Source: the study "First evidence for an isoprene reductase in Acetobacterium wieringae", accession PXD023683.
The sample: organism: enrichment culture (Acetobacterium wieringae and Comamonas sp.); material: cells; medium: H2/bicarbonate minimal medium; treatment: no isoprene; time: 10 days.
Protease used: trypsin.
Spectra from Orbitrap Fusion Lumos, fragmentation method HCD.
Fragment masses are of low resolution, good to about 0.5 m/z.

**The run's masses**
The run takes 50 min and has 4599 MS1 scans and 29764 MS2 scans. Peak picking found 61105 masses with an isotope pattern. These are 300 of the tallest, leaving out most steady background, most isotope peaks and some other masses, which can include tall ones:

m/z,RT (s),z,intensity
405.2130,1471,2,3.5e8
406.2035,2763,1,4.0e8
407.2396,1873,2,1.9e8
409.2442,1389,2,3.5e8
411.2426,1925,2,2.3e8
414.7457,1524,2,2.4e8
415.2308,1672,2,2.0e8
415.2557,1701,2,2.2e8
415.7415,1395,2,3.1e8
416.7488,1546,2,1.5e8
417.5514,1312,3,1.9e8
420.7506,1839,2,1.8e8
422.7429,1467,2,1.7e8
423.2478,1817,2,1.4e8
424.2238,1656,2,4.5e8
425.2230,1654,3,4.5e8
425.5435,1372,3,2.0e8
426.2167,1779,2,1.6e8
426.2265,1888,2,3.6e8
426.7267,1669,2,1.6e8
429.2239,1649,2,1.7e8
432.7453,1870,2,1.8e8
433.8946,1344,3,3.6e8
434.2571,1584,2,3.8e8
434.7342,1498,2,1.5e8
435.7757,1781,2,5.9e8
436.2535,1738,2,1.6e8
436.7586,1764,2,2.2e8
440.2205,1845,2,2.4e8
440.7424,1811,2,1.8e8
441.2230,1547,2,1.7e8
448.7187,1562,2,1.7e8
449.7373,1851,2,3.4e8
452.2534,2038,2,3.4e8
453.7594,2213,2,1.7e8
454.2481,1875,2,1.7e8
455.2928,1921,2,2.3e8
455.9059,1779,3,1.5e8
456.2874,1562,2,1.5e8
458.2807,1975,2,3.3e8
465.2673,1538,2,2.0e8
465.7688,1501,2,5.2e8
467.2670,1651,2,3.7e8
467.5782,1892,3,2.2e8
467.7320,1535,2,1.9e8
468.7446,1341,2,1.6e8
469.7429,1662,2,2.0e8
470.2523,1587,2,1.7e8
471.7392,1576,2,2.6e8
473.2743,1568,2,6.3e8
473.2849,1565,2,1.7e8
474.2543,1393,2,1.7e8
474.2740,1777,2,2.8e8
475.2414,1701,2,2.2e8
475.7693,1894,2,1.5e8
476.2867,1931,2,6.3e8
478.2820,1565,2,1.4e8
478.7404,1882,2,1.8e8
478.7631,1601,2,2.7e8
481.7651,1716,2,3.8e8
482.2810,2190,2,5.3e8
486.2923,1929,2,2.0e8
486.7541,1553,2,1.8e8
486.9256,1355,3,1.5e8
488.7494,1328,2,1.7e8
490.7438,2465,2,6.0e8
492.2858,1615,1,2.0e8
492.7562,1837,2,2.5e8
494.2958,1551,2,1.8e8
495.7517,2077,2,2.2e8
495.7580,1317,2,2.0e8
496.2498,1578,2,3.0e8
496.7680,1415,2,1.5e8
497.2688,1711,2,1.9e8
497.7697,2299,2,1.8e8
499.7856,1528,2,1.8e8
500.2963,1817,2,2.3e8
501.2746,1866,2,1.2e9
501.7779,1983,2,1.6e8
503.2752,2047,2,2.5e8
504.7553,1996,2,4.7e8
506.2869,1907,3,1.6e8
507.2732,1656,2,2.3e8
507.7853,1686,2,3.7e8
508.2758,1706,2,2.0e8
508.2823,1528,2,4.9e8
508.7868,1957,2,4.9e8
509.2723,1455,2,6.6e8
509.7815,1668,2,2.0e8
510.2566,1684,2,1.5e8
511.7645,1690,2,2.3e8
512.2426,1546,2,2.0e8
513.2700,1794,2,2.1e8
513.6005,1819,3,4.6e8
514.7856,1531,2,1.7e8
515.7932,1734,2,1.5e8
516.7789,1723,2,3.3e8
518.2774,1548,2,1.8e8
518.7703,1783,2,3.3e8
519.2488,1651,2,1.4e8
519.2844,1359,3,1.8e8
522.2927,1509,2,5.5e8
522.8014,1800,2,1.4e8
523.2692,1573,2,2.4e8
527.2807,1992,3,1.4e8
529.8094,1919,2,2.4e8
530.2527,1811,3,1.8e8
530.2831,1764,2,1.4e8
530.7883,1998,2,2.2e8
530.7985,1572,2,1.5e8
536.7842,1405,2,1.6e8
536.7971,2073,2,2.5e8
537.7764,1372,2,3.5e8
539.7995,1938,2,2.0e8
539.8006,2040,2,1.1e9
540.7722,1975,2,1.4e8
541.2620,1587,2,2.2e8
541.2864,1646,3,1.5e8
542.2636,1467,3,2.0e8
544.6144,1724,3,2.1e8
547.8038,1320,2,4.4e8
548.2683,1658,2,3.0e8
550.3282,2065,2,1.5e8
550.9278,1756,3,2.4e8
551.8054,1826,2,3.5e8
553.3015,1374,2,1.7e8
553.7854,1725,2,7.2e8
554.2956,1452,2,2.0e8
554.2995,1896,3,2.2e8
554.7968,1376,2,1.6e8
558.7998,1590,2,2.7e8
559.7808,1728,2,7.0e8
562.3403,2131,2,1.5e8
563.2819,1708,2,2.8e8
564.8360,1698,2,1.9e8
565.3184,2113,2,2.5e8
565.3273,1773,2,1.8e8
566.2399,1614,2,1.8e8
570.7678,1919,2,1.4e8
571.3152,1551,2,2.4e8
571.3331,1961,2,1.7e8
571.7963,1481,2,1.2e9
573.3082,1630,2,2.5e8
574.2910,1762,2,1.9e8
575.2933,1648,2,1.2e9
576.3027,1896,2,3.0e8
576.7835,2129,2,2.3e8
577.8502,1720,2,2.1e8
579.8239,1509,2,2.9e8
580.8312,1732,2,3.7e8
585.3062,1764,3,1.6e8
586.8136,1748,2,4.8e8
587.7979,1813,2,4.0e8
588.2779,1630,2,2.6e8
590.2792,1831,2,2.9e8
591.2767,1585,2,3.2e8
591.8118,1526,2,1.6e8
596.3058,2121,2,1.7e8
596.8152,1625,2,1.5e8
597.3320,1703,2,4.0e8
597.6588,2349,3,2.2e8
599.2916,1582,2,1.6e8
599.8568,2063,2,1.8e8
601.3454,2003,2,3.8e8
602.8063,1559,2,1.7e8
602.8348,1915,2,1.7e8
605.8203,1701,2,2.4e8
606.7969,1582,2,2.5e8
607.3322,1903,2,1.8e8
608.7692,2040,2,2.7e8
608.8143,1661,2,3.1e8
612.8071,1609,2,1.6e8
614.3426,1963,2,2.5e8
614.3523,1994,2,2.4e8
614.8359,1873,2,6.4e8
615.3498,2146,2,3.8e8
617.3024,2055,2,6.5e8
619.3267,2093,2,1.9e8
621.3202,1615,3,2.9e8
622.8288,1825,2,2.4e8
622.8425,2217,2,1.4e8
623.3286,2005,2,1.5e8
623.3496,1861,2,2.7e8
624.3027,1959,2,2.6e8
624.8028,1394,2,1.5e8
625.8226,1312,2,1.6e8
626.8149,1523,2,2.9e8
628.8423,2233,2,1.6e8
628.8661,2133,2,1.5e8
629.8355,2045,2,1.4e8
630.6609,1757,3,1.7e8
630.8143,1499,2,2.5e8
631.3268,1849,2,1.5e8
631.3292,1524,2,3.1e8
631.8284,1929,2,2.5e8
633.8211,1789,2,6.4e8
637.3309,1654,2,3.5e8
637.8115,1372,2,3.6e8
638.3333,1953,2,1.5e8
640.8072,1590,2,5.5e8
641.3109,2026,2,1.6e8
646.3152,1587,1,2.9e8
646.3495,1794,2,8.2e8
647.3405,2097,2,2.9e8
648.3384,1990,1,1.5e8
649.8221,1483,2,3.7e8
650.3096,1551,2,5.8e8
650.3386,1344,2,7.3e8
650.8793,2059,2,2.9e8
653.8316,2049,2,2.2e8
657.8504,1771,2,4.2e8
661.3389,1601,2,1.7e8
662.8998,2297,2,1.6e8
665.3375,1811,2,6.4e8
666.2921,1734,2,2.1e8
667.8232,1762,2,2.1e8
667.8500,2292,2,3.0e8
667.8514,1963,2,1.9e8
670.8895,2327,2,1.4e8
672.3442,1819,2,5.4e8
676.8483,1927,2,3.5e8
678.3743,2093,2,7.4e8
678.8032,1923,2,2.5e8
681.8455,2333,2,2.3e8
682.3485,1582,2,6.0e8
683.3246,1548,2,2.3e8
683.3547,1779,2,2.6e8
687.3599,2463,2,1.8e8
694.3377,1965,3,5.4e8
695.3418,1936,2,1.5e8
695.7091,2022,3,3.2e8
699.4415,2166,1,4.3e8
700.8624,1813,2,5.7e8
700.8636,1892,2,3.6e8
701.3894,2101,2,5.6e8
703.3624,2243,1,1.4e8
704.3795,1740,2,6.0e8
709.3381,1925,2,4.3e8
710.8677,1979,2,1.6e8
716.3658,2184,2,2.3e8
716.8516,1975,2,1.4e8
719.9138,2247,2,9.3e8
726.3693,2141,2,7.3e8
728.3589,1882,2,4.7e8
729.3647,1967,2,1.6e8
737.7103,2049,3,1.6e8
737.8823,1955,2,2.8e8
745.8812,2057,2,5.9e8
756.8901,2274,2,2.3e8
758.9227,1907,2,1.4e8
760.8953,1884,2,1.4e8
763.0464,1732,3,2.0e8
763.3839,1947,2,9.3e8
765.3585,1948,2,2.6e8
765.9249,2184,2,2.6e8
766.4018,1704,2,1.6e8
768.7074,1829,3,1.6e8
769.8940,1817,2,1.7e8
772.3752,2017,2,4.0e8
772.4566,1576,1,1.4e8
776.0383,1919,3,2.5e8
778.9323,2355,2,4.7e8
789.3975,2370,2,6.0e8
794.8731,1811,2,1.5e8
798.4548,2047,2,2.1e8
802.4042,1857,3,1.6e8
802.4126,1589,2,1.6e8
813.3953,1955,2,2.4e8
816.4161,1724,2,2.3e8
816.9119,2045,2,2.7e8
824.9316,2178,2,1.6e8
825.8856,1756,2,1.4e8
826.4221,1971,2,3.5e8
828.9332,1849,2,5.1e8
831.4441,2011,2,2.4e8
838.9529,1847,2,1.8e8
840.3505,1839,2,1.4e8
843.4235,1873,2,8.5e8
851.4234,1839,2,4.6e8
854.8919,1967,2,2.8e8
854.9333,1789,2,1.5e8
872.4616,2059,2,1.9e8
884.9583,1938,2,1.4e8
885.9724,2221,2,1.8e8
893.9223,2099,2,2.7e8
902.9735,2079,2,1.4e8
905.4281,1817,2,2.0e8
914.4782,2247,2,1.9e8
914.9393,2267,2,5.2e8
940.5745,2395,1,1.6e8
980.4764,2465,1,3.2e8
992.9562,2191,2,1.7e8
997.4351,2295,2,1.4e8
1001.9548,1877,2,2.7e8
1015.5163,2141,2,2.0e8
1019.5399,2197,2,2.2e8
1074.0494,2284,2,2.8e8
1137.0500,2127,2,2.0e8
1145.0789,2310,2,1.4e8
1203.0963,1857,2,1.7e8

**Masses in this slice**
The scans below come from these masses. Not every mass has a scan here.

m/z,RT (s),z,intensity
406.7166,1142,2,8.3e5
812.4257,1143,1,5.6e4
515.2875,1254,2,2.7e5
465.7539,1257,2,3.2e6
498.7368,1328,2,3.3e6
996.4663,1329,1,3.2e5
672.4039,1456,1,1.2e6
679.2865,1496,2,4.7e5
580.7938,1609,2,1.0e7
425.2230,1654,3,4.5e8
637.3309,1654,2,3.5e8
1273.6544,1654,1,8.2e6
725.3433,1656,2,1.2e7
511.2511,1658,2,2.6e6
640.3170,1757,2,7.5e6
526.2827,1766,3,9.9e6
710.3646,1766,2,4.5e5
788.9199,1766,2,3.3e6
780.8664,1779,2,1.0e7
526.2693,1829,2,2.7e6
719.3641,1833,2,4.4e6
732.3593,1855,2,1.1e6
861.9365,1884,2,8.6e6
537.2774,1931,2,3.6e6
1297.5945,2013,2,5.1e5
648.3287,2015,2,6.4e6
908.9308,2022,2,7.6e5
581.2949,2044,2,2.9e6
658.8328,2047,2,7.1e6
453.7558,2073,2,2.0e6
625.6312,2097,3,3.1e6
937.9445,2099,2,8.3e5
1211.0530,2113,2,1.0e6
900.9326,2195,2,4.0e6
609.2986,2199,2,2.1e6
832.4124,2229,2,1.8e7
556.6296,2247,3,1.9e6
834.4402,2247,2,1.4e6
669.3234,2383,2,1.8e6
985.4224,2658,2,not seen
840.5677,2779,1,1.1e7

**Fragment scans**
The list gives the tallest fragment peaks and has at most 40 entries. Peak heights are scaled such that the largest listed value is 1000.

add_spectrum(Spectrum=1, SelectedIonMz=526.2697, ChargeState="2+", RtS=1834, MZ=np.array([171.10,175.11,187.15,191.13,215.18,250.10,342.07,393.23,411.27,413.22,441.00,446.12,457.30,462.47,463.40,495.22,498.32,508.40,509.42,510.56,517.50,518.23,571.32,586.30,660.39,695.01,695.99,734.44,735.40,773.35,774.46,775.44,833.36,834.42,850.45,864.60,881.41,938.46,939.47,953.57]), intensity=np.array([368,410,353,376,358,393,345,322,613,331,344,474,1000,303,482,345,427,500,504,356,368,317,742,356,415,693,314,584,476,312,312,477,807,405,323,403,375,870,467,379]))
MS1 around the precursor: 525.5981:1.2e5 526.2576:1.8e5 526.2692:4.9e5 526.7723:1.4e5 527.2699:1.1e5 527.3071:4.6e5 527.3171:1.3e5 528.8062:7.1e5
Assignments:
y1 175.11
y4 457.30
y5 571.32
y6 734.44
y7 881.41
y8 938.46
b2 171.10
precursor-H2O 2+ 517.50
y8 13C 939.47
Candidate sequences:
1. LGFYNPNAR | 99%

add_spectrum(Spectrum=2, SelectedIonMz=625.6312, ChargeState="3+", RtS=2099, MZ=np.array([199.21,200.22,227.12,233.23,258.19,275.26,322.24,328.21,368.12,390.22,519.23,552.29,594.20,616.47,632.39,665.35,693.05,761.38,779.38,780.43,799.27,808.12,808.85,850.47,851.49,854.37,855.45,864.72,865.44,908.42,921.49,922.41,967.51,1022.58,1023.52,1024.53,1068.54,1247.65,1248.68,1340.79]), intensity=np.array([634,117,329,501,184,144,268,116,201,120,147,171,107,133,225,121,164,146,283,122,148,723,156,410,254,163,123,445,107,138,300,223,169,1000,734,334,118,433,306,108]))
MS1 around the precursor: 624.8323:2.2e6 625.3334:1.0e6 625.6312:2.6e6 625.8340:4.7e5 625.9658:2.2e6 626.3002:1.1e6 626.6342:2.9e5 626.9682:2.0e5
Assignments:
y2 275.26
y3 390.22
y4 519.23
y5 632.39
y6 761.38
y7 908.42
y10 1247.65
y11 2+ 693.05
y13 2+ 808.12
y14 2+ 864.72
b7 854.37
b8 967.51
y2-NH3 258.19
a2 233.23
y10 13C 1248.68
Candidate sequences:
1. FIDDHPELFEIEDQK | 99%

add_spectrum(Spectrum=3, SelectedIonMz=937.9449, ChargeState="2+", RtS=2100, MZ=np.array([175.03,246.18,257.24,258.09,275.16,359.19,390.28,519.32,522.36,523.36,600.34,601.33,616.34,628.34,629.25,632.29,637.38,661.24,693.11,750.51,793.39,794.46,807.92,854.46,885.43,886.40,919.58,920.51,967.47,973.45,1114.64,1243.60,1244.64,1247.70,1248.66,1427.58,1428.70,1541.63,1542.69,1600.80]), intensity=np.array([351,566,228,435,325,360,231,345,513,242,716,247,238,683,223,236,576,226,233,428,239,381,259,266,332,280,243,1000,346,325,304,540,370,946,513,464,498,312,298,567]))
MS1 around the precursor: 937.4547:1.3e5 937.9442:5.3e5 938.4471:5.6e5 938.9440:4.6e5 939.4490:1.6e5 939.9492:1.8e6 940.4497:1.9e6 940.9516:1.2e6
The same neutral mass as scan 2, at another charge and at about the same time. The peaks in common include scan 2's b8, y2, y3, y4, y5, y10, y11 2+ and y13 2+.
Assignments:
y2 275.16
y3 390.28
y4 519.32
y5 632.29
y10 1247.70
y11 2+ 693.11
y12 2+ 750.51
y13 2+ 807.92
b5 628.34
b7 854.46
b8 967.47
b9 1114.64
b10 1243.60
b13 1600.80
y2-H2O 257.24
a5 600.34
b5 13C 629.25
b10 13C 1244.64
y10 13C 1248.66
Candidate sequences:
1. FIDDHPELFEIEDQK | 99%

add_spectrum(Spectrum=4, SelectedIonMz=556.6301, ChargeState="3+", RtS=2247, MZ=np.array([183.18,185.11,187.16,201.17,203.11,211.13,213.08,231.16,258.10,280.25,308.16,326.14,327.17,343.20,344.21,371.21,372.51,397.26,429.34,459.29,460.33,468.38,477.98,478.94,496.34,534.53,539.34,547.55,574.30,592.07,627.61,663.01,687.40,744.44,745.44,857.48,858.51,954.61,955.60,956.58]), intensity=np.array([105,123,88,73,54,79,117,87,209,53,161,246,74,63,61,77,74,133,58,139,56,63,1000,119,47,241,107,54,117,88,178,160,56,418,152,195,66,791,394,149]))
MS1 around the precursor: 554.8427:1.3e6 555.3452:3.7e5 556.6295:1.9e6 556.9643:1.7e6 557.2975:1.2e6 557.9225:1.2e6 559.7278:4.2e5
Assignments:
y3 459.29
y4 574.30
y5 687.40
y6 744.44
y7 857.48
y7 2+ 429.34
y8 954.61
y8 2+ 477.98
y9 2+ 534.53
y10 2+ 592.07
y11 2+ 627.61
y12 2+ 663.01
b2 231.16
b2-H2O 213.08
b3-H2O 326.14
b5-H2O 468.38
a2 203.11
b4-H2O or b8-H2O 2+ 397.26
y3 13C 460.33
y6 13C 745.44
y7 13C 858.51
y8 13C 955.60
Candidate sequences:
1. ETLAADLPLGIDHFR | 99%

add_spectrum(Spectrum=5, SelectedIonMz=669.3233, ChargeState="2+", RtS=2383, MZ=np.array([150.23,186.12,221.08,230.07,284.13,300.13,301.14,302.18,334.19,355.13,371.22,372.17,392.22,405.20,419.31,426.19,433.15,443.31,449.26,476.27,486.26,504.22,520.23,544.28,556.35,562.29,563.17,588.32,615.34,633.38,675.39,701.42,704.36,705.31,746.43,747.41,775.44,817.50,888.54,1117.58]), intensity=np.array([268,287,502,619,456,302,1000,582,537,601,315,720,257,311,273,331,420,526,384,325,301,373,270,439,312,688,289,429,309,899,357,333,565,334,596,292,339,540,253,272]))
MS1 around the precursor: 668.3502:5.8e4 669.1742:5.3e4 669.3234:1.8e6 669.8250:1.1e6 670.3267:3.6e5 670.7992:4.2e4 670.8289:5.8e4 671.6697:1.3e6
Assignments:
y1 150.23
y2 221.08
b3 334.19
b5 562.29
b6 675.39
b7 746.43
b8 817.50
b9 888.54
b11 1117.58
b5-H2O 544.28
a4 419.31
b5 13C 563.17
b7 13C 747.41
Candidate sequences:
1. IGYLDLAAANDAM | 99%

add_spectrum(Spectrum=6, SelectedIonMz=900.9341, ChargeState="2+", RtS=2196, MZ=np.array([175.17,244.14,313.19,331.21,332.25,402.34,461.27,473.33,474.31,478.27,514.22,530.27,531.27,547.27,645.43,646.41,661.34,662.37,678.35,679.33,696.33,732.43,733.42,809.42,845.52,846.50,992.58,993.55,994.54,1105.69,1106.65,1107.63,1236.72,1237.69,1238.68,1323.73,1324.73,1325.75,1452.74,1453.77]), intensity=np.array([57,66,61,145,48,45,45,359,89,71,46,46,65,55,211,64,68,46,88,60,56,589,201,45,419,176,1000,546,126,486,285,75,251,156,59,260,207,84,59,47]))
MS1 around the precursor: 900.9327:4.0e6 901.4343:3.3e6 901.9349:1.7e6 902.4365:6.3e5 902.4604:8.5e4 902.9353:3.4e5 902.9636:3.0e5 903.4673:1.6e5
Assignments:
y1 175.17
y4 402.34
y5 473.33
y7 645.43
y8 732.43
y9 845.52
y10 992.58
y11 1105.69
y12 1236.72
y13 1323.73
y14 1452.74
b4 478.27
b6 696.33
b7 809.42
b3-H2O 331.21
b4-NH3 461.27
b5-H2O 547.27
b6-H2O 678.35
y5 13C 474.31
y7 13C 646.41
y8 13C 733.42
y9 13C 846.50
y10 13C 993.55
y11 13C 1106.65
y12 13C 1237.69
y13 13C 1324.73
y14 13C 1453.77
Candidate sequences:
1. FSNESMIFISGDAGAVR | 99%

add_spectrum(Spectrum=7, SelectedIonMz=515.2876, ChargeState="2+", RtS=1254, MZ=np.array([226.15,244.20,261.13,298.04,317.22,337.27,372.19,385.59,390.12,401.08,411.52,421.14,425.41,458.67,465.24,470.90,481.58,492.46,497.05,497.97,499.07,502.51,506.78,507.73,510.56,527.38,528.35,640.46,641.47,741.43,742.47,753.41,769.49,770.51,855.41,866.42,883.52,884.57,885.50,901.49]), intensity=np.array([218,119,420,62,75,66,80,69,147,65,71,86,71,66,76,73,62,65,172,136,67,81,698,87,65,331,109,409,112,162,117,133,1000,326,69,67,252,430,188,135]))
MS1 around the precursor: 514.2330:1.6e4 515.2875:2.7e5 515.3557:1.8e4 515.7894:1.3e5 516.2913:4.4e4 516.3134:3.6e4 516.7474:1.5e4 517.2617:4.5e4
Assignments:
y2 261.13
y3 390.12
b4 527.38
b5 640.46
b6 769.49
b7 883.52
y2-NH3 244.20
b7-NH3 866.42
a6 741.43
b4 13C 528.35
b5 13C 641.47
b6 13C 770.51
Candidate sequences:
1. IRQEIENK | 80%

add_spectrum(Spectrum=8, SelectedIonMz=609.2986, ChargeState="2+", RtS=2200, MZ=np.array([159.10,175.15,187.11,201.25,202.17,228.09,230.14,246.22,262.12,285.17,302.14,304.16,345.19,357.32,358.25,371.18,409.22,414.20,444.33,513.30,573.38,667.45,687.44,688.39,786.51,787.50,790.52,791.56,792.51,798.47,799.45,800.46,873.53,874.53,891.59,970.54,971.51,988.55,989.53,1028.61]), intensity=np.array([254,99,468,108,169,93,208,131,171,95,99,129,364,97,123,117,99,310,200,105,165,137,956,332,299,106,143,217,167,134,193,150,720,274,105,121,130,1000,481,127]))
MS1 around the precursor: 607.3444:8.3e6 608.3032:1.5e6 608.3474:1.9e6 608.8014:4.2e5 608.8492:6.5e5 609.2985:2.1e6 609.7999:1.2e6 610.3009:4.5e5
Assignments:
y1 175.15
y2 246.22
y4 444.33
y5 573.38
y6 687.44
y7 786.51
y8 873.53
y9 988.55
b1 230.14
y9-H2O 970.54
y9-NH3 971.51
b3-H2O 414.20
b4-H2O 513.30
a1 202.17
b2 or y3 345.19
W immonium 159.10
y6 13C 688.39
y7 13C 787.50
y8 13C 874.53
y9 13C 989.53
Candidate sequences:
1. [Carbamyl]-WDSVNEVVAR | 90%

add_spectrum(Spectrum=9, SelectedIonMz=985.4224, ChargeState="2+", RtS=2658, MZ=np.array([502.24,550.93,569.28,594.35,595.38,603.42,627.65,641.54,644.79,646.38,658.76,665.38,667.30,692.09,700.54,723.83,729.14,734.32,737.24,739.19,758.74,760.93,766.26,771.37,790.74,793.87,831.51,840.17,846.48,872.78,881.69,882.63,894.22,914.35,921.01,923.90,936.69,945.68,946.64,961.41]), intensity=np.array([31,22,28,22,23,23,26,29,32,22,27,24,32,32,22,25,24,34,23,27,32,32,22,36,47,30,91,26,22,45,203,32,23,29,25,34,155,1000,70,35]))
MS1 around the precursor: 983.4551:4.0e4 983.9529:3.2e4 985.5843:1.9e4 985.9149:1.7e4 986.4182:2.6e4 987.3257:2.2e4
Assignments: no ion series assigned
Candidate sequences: none found

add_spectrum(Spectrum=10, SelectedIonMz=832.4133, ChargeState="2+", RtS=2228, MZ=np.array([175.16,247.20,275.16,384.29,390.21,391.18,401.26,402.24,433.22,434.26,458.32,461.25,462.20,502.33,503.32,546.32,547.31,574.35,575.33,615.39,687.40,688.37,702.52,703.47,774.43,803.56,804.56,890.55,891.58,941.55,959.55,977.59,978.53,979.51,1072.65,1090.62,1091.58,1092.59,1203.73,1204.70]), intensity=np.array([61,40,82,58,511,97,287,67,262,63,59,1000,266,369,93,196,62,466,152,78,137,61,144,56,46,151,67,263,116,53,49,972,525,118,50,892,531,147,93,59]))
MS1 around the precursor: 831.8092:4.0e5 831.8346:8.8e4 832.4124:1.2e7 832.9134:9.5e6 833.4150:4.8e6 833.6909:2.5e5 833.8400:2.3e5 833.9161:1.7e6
Assignments:
y1 175.16
y3 401.26
y4 502.33
y5 615.39
y6 702.52
y7 803.56
y8 890.55
y9 977.59
y10 1090.62
y11 1203.73
b2 275.16
b3 390.21
b4 461.25
b5 574.35
b6 687.40
b7 774.43
y3-NH3 384.29
y9-H2O 959.55
y10-H2O 1072.65
a2 247.20
a4 433.22
a5 546.32
b3 13C 391.18
b4 13C 462.20
y4 13C 503.32
b5 13C 575.33
b6 13C 688.37
y6 13C 703.47
y7 13C 804.56
y8 13C 891.58
y9 13C 978.53
y10 13C 1091.58
y11 13C 1204.70
Candidate sequences:
1. [Gln->pyro-Glu]-QYDAIISSTSITPER | 99%

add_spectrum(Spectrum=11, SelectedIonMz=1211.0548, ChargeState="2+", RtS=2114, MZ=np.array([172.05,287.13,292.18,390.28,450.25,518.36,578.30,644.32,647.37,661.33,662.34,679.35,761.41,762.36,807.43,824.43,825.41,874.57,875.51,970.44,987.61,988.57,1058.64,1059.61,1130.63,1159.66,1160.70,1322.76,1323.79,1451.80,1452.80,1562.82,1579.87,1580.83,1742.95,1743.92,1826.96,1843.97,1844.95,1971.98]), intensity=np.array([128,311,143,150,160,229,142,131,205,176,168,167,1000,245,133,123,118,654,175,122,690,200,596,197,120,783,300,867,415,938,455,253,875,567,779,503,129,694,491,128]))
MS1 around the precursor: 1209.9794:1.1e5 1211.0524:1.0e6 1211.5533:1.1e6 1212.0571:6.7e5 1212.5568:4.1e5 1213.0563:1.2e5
Assignments:
y3 390.28
y4 518.36
y5 647.37
y6 761.41
y7 874.57
y8 987.61
y9 1058.64
y10 1159.66
y11 1322.76
y12 1451.80
y13 1579.87
y14 1742.95
y15 1843.97
y16 1971.98
b2 172.05
b3 287.13
b4 450.25
b5 578.30
b6 679.35
b8 970.44
y13-NH3 1562.82
y15-NH3 1826.96
b6-H2O 661.33
b7-H2O 824.43
y6 13C 762.36
y7 13C 875.51
y8 13C 988.57
y9 13C 1059.61
y10 13C 1160.70
y11 13C 1323.79
y12 13C 1452.80
y13 13C 1580.83
y14 13C 1743.92
y15 13C 1844.95
Candidate sequences:
1. NGDYQTYQEYTALINEQSQR | 99%

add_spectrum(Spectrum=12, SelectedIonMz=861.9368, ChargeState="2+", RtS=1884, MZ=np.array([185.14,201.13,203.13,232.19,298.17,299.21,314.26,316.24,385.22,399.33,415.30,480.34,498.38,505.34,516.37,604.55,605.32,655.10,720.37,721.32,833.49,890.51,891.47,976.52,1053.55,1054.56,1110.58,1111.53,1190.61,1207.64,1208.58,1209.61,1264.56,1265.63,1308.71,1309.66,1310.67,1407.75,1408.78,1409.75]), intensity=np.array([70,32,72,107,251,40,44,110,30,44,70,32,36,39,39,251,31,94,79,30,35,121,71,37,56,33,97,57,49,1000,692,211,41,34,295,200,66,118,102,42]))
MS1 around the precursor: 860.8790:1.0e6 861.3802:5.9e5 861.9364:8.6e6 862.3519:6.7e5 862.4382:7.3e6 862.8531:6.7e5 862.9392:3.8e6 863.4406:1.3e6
Assignments:
y2 232.19
y5 505.34
y7 720.37
y10 1053.55
y11 1110.58
y12 1207.64
y12 2+ 604.55
y13 1308.71
y13 2+ 655.10
y14 1407.75
b2 203.13
b3 316.24
b4 415.30
b5 516.37
b2-H2O 185.14
b3-H2O 298.17
b5-H2O 498.38
y9 or b9 890.51
y7 13C 721.32
y10 13C 1054.56
y11 13C 1111.53
y12 13C 1208.58
y13 13C 1309.66
y14 13C 1408.78
Candidate sequences:
1. TTIVTPGYGLSQSADGR | 99%

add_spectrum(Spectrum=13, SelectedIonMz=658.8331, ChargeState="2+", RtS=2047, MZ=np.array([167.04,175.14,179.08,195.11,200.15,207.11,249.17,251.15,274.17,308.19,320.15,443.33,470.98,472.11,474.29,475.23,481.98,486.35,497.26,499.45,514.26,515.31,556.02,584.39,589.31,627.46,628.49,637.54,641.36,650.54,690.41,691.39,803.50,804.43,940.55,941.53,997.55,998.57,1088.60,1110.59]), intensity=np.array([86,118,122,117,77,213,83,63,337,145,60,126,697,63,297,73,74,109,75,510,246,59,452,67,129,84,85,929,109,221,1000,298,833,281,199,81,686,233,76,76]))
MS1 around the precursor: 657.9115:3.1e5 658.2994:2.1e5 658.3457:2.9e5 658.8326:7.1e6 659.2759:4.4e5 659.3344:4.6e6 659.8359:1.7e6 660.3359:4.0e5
Assignments:
y1 175.14
y2 274.17
y4 474.29
y5 589.31
y6 690.41
y7 803.50
y8 940.55
y8 2+ 470.98
y9 997.55
y9 2+ 499.45
y10 1110.59
y10 2+ 556.02
b1 207.11
b2 320.15
b4 514.26
b5 627.46
b4-NH3 497.26
a1 179.08
a4 486.35
y4 13C 475.23
b4 13C 515.31
y6 13C 691.39
y7 13C 804.43
y8 13C 941.53
y9 13C 998.57
Candidate sequences:
1. [Carbamyl]-YLGHITDAEVR | 85%

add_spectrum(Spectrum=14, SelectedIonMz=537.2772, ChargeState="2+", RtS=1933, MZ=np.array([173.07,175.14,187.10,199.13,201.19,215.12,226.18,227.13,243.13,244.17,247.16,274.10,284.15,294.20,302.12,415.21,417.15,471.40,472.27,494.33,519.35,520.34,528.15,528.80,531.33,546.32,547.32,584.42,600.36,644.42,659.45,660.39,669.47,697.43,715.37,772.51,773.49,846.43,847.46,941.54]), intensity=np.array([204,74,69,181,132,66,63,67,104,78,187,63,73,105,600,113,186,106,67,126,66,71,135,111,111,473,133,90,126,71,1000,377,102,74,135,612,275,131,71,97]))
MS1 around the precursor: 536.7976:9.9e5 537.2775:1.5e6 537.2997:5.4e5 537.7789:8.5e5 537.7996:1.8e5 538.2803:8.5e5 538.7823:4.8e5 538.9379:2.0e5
Assignments:
y1 175.14
y3 417.15
y4 546.32
y5 659.45
y6 772.51
b2 173.07
b3 302.12
b4 415.21
y8-NH3 941.54
b3-H2O 284.15
a3 274.10
y4 13C 547.32
y5 13C 660.39
y6 13C 773.49
Candidate sequences:
1. DGEIIELER | 99%

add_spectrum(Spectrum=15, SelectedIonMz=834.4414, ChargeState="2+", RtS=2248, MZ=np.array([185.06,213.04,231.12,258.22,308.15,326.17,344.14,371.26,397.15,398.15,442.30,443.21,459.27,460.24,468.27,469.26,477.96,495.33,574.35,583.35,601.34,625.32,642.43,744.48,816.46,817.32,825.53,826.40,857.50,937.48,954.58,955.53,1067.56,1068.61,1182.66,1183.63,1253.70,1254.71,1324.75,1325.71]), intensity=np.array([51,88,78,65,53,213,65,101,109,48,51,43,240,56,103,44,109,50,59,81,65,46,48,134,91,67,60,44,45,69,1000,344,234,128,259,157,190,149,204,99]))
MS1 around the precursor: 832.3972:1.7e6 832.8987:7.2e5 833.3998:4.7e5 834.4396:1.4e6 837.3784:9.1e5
The same neutral mass as scan 4, in a different charge state and at about the same time. Shared peaks include that scan's b2, y3, y4, y6, y7, y8 and y8 2+.
Assignments:
y3 459.27
y4 574.35
y6 744.48
y7 857.50
y8 954.58
y8 2+ 477.96
y9 1067.56
y10 1182.66
y11 1253.70
y12 1324.75
b2 231.12
b3 344.14
b6 601.34
y3-NH3 442.30
y8-NH3 937.48
b2-H2O 213.04
b3-H2O 326.17
b4-H2O 397.15
b5-H2O 468.27
b6-H2O 583.35
precursor-H2O 2+ 825.53
y3 13C 460.24
b5-H2O 13C 469.26
y8 13C 955.53
y9 13C 1068.61
y10 13C 1183.63
y11 13C 1254.71
y12 13C 1325.71
Candidate sequences:
1. ETLAADLPLGIDHFR | 99%

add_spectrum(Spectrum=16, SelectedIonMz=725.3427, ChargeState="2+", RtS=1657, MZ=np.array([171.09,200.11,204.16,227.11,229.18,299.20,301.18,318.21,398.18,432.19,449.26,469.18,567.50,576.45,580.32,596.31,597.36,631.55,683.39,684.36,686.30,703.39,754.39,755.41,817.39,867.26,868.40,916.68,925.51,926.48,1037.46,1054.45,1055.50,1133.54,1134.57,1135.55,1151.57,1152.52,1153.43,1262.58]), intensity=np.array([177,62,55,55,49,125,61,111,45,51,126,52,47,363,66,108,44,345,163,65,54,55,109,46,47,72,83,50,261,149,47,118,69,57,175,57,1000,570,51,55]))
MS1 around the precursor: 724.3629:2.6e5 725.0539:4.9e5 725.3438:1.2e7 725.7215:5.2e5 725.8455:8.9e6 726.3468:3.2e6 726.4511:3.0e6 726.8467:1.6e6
Assignments:
y2 204.16
y3 318.21
y4 449.26
y5 596.31
y6 683.39
y7 754.39
y8 868.40
y9 925.51
y10 1054.45
y11 1151.57
y11 2+ 576.45
b2 171.09
b3 299.20
y3-NH3 301.18
y4-NH3 432.19
y10-NH3 1037.46
y11-H2O 1133.54
y11-NH3 1134.57
y12-NH3 1262.58
y12-H2O 2+ 631.55
y5 13C 597.36
y6 13C 684.36
y7 13C 755.41
y9 13C 926.48
y10 13C 1055.50
y11-NH3 13C 1135.55
y11 13C 1152.52
Candidate sequences:
1. VAQPEGNASFMNGK | 99%

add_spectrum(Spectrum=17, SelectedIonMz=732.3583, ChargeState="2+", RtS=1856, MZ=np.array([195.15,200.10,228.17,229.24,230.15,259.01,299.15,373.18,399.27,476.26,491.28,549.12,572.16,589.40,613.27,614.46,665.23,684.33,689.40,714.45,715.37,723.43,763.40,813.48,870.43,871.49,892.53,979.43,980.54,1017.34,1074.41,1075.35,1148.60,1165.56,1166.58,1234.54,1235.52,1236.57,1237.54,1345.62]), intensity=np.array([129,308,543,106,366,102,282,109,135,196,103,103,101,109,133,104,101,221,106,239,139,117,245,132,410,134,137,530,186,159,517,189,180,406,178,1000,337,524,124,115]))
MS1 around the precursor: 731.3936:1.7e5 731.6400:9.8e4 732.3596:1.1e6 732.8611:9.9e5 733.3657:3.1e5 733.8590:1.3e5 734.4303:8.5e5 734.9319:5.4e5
Assignments:
y4 476.26
y5 589.40
y7 763.40
y8 892.53
y9 979.43
y10 1165.56
y11 1236.57
b2 228.17
b3 299.15
b5 572.16
y7-H2O 2+ 373.18
y10-NH3 1148.60
b6-NH3 684.33
a2 200.10
precursor-H2O 2+ 723.43
y9 13C 980.54
y10 13C 1166.58
y11 13C 1237.54
Candidate sequences:
1. NLAWSESSLNQSK | 95%

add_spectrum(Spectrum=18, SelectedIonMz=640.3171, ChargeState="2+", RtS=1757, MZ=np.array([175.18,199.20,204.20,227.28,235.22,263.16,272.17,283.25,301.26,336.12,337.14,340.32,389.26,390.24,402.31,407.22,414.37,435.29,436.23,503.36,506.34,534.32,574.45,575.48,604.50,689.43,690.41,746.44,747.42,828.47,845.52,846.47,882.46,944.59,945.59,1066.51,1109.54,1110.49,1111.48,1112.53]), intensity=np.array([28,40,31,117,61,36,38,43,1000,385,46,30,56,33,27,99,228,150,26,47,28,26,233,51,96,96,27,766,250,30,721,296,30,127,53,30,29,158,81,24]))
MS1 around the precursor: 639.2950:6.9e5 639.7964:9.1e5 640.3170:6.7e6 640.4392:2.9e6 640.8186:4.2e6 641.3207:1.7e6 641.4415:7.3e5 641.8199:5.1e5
Assignments:
y1 175.18
y3 402.31
y4 503.36
y5 574.45
y6 689.43
y7 746.44
y8 845.52
y9 944.59
b3 336.12
b4 435.29
b5 534.32
y2-NH3 272.17
y8-NH3 828.47
y8-H2O 2+ 414.37
a4 407.22
a5 506.34
b4 13C 436.23
y5 13C 575.48
y6 13C 690.41
y7 13C 747.42
y8 13C 846.47
y9 13C 945.59
Candidate sequences:
1. GDYVVGDATLNR | 99%

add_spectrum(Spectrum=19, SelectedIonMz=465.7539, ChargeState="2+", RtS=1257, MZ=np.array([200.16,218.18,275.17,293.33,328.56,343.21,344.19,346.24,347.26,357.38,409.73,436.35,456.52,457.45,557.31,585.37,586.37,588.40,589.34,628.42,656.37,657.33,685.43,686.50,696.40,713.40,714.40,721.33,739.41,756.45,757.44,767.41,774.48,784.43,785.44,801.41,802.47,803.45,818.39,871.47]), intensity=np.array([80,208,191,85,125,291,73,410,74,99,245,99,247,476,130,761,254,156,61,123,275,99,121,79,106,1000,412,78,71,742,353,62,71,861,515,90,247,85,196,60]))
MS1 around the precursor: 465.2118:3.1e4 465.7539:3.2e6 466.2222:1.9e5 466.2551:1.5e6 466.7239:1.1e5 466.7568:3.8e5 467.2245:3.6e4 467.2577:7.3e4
Assignments:
y2 218.18
y3 275.17
y4 346.24
y6 588.40
y8 774.48
b3 343.21
b5 585.37
b5 2+ 293.33
b6 656.37
b7 713.40
b7 2+ 357.38
b8 784.43
b7-NH3 696.40
b8-NH3 767.41
a5 557.31
a6 628.42
y7-H2O or a7 685.43
b5 13C 586.37
y6 13C 589.34
b6 13C 657.33
b7 13C 714.40
b8 13C 785.44
Candidate sequences:
1. RADLEAGAK | 99%

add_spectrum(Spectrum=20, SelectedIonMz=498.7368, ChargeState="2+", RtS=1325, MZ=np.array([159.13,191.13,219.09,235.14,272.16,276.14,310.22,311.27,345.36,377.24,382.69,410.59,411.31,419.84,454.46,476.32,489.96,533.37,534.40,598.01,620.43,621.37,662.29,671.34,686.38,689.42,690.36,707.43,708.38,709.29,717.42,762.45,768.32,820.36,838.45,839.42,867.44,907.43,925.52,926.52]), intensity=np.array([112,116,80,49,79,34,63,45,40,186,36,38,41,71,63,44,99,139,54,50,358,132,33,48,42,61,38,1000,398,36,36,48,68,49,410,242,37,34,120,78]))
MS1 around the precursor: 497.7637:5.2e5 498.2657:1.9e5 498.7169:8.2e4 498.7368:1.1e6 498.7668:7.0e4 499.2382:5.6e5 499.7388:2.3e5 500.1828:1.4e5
Assignments:
y2 276.14
y4 476.32
y5 533.37
y6 620.43
y7 707.43
y8 838.45
y8 2+ 419.84
y9 925.52
b2 159.13
y7-H2O 689.42
y8-H2O 820.36
y9-H2O 907.43
b3-H2O 272.16
b4 or y3 377.24
precursor-H2O 2+ 489.96
y5 13C 534.40
y6 13C 621.37
y7 13C 708.38
y8 13C 839.42
y9 13C 926.52
Candidate sequences:
1. ASMSSGVTEK | 99%

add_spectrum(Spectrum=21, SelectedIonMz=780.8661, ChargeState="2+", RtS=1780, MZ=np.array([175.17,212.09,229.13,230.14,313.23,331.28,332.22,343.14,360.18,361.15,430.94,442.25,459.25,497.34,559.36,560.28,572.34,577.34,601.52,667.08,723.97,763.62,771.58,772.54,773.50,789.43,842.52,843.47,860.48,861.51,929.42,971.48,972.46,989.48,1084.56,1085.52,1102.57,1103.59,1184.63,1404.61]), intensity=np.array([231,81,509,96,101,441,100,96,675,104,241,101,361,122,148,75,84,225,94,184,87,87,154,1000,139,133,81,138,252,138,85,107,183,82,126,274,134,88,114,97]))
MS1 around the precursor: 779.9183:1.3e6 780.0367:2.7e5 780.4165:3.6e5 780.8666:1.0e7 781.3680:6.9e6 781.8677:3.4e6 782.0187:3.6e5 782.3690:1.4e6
Assignments:
y1 175.17
y2 331.28
y4 577.34
y6 789.43
y7 860.48
y7 2+ 430.94
y8 989.48
y9 1102.57
y10 2+ 601.52
y11 2+ 667.08
y12 2+ 723.97
b2 229.13
b3 360.18
b4 459.25
b5 572.34
y2-H2O 313.23
y4-H2O 559.36
y7-H2O 842.52
y7-NH3 843.47
y8-H2O 971.48
y8-NH3 972.46
y9-H2O 1084.56
y9-NH3 1085.52
y10-NH3 1184.63
b2-NH3 212.09
b3-NH3 343.14
b4-NH3 442.25
b3 13C 361.15
y7 13C 861.51
y9 13C 1103.59
Candidate sequences:
1. NNMVIEAPDMDRR | 99%

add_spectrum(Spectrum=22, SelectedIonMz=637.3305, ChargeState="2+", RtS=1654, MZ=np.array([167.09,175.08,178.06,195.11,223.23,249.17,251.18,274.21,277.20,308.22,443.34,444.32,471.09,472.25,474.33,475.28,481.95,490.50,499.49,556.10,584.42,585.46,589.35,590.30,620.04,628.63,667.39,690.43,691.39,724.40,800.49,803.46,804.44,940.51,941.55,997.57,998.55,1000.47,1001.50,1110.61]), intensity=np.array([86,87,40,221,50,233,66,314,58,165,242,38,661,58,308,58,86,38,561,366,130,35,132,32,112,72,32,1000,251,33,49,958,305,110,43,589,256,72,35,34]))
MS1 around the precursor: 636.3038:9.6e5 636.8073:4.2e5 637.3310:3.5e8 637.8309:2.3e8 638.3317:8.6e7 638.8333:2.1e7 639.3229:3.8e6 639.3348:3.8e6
Compared with scan 13, the neutral mass is about 43.01 Da lighter. The peaks in common include that scan's y5, y6, y7, y8, y9, y9 2+, y10 and y10 2+. Moved by the same mass: that scan's b2 to 277.20, b5 to 584.42.
Assignments:
y1 175.08
y2 274.21
y4 474.33
y5 589.35
y6 690.43
y7 803.46
y8 940.51
y9 997.57
y9 2+ 499.49
y10 1110.61
y10 2+ 556.10
b2 277.20
b5 584.42
b7 800.49
b9 1000.47
b6-H2O 667.39
a2 249.17
a4 443.34
y8 2+ or b4 471.09
y4 13C 475.28
b5 13C 585.46
y5 13C 590.30
y6 13C 691.39
y7 13C 804.44
y8 13C 941.55
y9 13C 998.55
b9 13C 1001.50
Candidate sequences:
1. YLGHITDAEVR | 99%

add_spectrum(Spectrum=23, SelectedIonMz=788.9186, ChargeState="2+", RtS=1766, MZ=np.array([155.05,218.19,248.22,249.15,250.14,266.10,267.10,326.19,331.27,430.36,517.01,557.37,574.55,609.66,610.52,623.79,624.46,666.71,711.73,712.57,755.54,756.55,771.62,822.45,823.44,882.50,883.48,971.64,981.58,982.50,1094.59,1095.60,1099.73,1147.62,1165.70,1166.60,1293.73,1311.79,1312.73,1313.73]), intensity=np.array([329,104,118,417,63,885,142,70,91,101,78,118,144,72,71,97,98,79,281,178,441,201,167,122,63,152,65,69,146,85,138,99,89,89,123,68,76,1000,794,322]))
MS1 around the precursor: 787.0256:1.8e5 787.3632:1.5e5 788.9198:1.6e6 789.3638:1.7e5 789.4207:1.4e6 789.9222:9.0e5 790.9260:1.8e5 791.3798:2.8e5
Assignments:
y2 218.19
y3 331.27
y4 430.36
y7 755.54
y9 971.64
y10 1099.73
y12 1311.79
b2 266.10
b7 822.45
b9 2+ 517.01
b10 1147.62
b10 2+ 574.55
b11 2+ 623.79
y12-H2O 1293.73
b2-H2O 248.22
b2-NH3 249.15
y7 13C 756.55
b7 13C 823.44
y12 13C 1312.73
Candidate sequences:
1. HQPDKTDPIDVLAK | 99%

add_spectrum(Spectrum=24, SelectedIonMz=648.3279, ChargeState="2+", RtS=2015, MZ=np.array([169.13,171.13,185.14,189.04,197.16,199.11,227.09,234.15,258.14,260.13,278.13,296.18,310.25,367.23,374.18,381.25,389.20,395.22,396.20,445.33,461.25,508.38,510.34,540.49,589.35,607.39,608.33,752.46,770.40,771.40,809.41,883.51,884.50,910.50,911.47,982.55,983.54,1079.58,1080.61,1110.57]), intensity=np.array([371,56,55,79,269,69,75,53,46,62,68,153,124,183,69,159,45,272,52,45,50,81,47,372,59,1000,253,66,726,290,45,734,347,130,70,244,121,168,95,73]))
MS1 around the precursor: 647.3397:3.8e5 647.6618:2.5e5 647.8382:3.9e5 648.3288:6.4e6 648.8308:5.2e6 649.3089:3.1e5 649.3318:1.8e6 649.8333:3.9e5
Assignments:
y2 234.15
y3 381.25
y4 510.34
y5 607.39
y6 770.40
y7 883.51
y8 982.55
y9 1079.58
y9 2+ 540.49
y5-H2O 589.35
y6-H2O 752.46
b2-H2O 199.11
b3-H2O 296.18
b4-H2O 395.22
b5-H2O 508.38
a2 189.04
y5 13C 608.33
y6 13C 771.40
y7 13C 884.50
y8 13C 983.54
y9 13C 1080.61
Candidate sequences:
1. ESPVLYPEFSK | 99%

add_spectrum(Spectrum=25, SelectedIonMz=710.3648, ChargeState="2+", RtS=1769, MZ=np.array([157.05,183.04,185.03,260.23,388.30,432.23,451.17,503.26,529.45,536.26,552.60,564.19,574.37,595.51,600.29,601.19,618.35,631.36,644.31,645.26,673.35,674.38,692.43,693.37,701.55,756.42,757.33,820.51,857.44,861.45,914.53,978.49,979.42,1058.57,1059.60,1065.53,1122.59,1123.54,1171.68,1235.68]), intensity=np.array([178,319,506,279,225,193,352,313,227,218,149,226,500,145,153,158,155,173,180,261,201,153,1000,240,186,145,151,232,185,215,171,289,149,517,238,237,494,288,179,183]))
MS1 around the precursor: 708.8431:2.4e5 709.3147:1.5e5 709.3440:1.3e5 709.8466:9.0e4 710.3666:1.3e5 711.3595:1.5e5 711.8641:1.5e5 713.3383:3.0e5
Assignments:
y3 388.30
y4 503.26
y5 574.37
y6 673.35
y7 820.51
y9 978.49
y10 1065.53
y11 1122.59
y12 1235.68
y12 2+ 618.35
b2 185.03
b7 600.29
y1-H2O or a2 157.05
precursor-H2O 2+ 701.55
y9 13C 979.42
y11 13C 1123.54
Candidate sequences:
1. IALGSGTM[Oxidation]VADVNR | 99%

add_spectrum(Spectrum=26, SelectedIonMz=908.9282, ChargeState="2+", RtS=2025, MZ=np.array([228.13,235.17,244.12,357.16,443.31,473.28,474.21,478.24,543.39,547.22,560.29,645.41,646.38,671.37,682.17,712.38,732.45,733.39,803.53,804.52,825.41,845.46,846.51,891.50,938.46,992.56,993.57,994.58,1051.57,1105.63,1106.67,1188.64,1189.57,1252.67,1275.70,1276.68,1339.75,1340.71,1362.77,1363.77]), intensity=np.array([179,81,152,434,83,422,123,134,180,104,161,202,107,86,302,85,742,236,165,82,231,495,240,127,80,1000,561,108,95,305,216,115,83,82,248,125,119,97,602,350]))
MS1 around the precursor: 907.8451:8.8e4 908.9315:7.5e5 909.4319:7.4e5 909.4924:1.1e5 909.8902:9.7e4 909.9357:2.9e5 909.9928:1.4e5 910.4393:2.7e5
Against scan 6, this peptide measures about 15.99 Da heavier. Shared peaks include scan 6's b4, y5, y7, y8, y9, y10 and y11. Shifted by that mass: that scan's b6 to 712.38, b7 to 825.41, y12 to 1252.67, y13 to 1339.75.
Assignments:
y5 473.28
y7 645.41
y8 732.45
y9 845.46
y10 992.56
y11 1105.63
y12 1252.67
y13 1339.75
b2 235.17
b4 478.24
b6 712.38
b7 825.41
b5-H2O 547.22
y5 13C 474.21
y7 13C 646.38
y8 13C 733.39
y9 13C 846.51
y10 13C 993.57
y11 13C 1106.67
y13 13C 1340.71
Candidate sequences:
1. FSNESM[Oxidation]IFISGDAGAVR | 99%

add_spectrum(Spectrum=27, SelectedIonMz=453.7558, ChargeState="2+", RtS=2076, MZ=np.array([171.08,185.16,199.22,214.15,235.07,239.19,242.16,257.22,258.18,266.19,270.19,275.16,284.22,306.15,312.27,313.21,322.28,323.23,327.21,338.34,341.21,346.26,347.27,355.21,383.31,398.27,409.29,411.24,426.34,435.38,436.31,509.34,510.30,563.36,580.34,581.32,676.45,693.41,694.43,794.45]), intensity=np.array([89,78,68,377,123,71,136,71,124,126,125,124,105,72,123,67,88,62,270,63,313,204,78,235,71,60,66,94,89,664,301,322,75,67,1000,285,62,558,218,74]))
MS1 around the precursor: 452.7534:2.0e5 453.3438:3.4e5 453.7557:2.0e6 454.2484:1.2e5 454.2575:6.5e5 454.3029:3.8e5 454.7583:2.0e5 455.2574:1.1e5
Assignments: no ion series assigned
Candidate sequences: not identified

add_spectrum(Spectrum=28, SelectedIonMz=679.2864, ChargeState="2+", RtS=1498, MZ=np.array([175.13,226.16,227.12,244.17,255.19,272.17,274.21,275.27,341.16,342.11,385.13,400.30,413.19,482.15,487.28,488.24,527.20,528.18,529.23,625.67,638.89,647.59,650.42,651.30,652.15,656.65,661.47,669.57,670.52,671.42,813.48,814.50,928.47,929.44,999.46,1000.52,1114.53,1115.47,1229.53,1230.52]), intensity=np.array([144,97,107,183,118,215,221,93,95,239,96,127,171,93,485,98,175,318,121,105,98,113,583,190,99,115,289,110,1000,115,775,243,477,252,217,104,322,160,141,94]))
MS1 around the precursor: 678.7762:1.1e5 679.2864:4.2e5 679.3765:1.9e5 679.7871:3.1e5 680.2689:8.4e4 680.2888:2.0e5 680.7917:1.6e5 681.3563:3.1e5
Assignments:
y1 175.13
y2 272.17
y3 400.30
y4 487.28
y5 650.42
y6 813.48
y7 928.47
y8 999.46
y9 1114.53
y10 1229.53
b2 244.17
y2-NH3 255.19
b2-H2O 226.16
b2-NH3 227.12
b3-H2O 341.16
b3-NH3 342.11
b4-NH3 413.19
b5-H2O 527.20
b5-NH3 528.18
precursor-H2O 2+ 670.52
y4 13C 488.24
b5-NH3 13C 529.23
y5 13C 651.30
y6 13C 814.50
y7 13C 929.44
y8 13C 1000.52
y9 13C 1115.47
y10 13C 1230.52
Candidate sequences:
1. QDDADYYSQPR | 99%

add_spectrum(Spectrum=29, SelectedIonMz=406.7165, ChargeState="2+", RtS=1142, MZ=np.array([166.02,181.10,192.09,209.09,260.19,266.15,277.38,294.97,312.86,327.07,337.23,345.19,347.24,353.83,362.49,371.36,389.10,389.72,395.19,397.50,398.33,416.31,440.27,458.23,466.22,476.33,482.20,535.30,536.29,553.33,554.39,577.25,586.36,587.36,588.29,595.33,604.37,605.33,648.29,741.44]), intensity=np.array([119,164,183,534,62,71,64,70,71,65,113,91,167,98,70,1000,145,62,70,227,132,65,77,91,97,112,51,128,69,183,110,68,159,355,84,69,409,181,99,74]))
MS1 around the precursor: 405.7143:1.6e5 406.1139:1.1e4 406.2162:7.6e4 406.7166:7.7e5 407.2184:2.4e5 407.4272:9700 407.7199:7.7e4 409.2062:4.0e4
Assignments:
y2 260.19
y3 347.24
y4 476.33
y5 604.37
y6 741.44
y6 2+ 371.36
b2 209.09
b3 337.23
b4 466.22
b5 553.33
y5-H2O 586.36
y5-NH3 587.36
b2-NH3 192.09
b5-H2O 535.30
b6-H2O 648.29
a2 181.10
y5-NH3 13C 588.29
y5 13C 605.33
Candidate sequences:
1. AHQESLK | 99%

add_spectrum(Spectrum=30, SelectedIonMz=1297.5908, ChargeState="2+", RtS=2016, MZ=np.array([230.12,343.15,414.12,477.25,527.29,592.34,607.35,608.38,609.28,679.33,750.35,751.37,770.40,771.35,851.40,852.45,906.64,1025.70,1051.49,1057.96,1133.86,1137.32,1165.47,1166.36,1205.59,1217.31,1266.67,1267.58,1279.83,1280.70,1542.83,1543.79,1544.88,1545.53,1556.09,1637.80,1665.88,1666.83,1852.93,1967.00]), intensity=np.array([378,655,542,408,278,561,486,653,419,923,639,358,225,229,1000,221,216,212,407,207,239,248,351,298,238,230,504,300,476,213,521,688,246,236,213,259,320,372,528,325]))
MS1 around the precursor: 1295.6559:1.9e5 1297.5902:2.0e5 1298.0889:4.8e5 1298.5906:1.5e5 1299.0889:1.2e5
Assignments:
y5 477.25
y6 592.34
y7 679.33
y8 750.35
y9 851.40
y11 1051.49
y12 1165.47
y13 1266.67
y17 1665.88
y20 1967.00
b2 230.12
b3 343.15
b4 414.12
b5 527.29
b15 1543.79
y21-H2O 2+ 1025.70
y8 13C 751.37
y9 13C 852.45
y12 13C 1166.36
y13 13C 1267.58
b15 13C 1544.88
y17 13C 1666.83
Candidate sequences:
1. DNIALTDGEGNDLTNSLTASN[Deamidated]GGESK | 98%

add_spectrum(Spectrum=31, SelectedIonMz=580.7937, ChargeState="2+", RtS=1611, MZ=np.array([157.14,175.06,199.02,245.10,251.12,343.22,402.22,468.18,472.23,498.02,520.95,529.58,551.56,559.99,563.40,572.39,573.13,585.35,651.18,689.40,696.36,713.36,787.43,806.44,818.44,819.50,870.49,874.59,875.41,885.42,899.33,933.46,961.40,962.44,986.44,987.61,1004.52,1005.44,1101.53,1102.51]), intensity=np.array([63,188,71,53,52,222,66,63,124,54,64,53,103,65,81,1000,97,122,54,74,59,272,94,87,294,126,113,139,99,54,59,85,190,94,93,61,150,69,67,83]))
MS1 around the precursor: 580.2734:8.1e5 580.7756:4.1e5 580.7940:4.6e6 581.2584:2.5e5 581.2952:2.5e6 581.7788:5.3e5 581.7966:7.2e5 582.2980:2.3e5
Assignments:
y1 175.06
y5 689.40
y6 818.44
y7 933.46
y8 1004.52
b3 343.22
b4 472.23
b5 585.35
b6 713.36
b7 899.33
b8 986.44
y1-H2O 157.14
y2-NH3 245.10
b6-NH3 696.36
y6 13C 819.50
b8 13C 987.61
y8 13C 1005.44
Candidate sequences:
1. RADEIQWSR | 99%

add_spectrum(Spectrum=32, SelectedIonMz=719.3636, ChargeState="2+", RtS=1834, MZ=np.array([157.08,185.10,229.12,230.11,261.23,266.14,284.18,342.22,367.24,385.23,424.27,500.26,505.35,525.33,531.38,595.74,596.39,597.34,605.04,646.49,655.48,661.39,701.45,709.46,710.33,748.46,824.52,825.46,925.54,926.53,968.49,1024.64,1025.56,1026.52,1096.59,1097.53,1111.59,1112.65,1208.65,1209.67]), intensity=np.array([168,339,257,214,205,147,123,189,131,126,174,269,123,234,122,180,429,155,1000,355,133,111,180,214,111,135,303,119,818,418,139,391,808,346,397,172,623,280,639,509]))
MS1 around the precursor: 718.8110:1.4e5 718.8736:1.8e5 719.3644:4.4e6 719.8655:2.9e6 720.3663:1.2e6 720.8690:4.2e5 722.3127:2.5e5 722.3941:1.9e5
Assignments:
y5 505.35
y7 748.46
y9 968.49
y10 1025.56
y11 1096.59
y12 1209.67
b2 229.12
b3 342.22
a4 385.23
y10 13C 1026.52
y11 13C 1097.53
Candidate sequences:
1. LDLAGGYNETVASK | 90%

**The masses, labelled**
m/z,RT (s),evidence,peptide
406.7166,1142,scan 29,AHQESLK
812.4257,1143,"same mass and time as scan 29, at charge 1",AHQESLK
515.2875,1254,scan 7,IRQEIENK (uncertain)
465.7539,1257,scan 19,RADLEAGAK
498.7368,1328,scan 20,ASMSSGVTEK
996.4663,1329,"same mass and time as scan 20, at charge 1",ASMSSGVTEK
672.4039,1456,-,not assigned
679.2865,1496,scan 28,QDDADYYSQPR
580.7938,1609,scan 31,RADEIQWSR
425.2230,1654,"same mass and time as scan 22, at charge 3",YLGHITDAEVR
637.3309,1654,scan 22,YLGHITDAEVR
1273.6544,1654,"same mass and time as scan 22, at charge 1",YLGHITDAEVR
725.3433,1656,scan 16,VAQPEGNASFMNGK
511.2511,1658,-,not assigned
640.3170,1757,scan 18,GDYVVGDATLNR
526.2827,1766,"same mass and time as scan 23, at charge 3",HQPDKTDPIDVLAK
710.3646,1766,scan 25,IALGSGTM[Oxidation]VADVNR
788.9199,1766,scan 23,HQPDKTDPIDVLAK
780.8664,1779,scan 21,NNMVIEAPDMDRR
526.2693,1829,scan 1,LGFYNPNAR
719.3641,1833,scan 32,LDLAGGYNETVASK
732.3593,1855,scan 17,NLAWSESSLNQSK
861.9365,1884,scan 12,TTIVTPGYGLSQSADGR
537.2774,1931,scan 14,DGEIIELER
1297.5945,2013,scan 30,DNIALTDGEGNDLTNSLTASN[Deamidated]GGESK
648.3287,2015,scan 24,ESPVLYPEFSK
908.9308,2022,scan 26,FSNESM[Oxidation]IFISGDAGAVR
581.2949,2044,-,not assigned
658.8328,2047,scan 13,[Carbamyl]-YLGHITDAEVR
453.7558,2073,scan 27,not assigned
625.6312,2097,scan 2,FIDDHPELFEIEDQK
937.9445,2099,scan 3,FIDDHPELFEIEDQK
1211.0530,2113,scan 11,NGDYQTYQEYTALINEQSQR
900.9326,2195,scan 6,FSNESMIFISGDAGAVR
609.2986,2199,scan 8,[Carbamyl]-WDSVNEVVAR
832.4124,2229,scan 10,[Gln->pyro-Glu]-QYDAIISSTSITPER
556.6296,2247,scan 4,ETLAADLPLGIDHFR
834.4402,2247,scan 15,ETLAADLPLGIDHFR
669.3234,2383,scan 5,IGYLDLAAANDAM
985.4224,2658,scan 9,not assigned
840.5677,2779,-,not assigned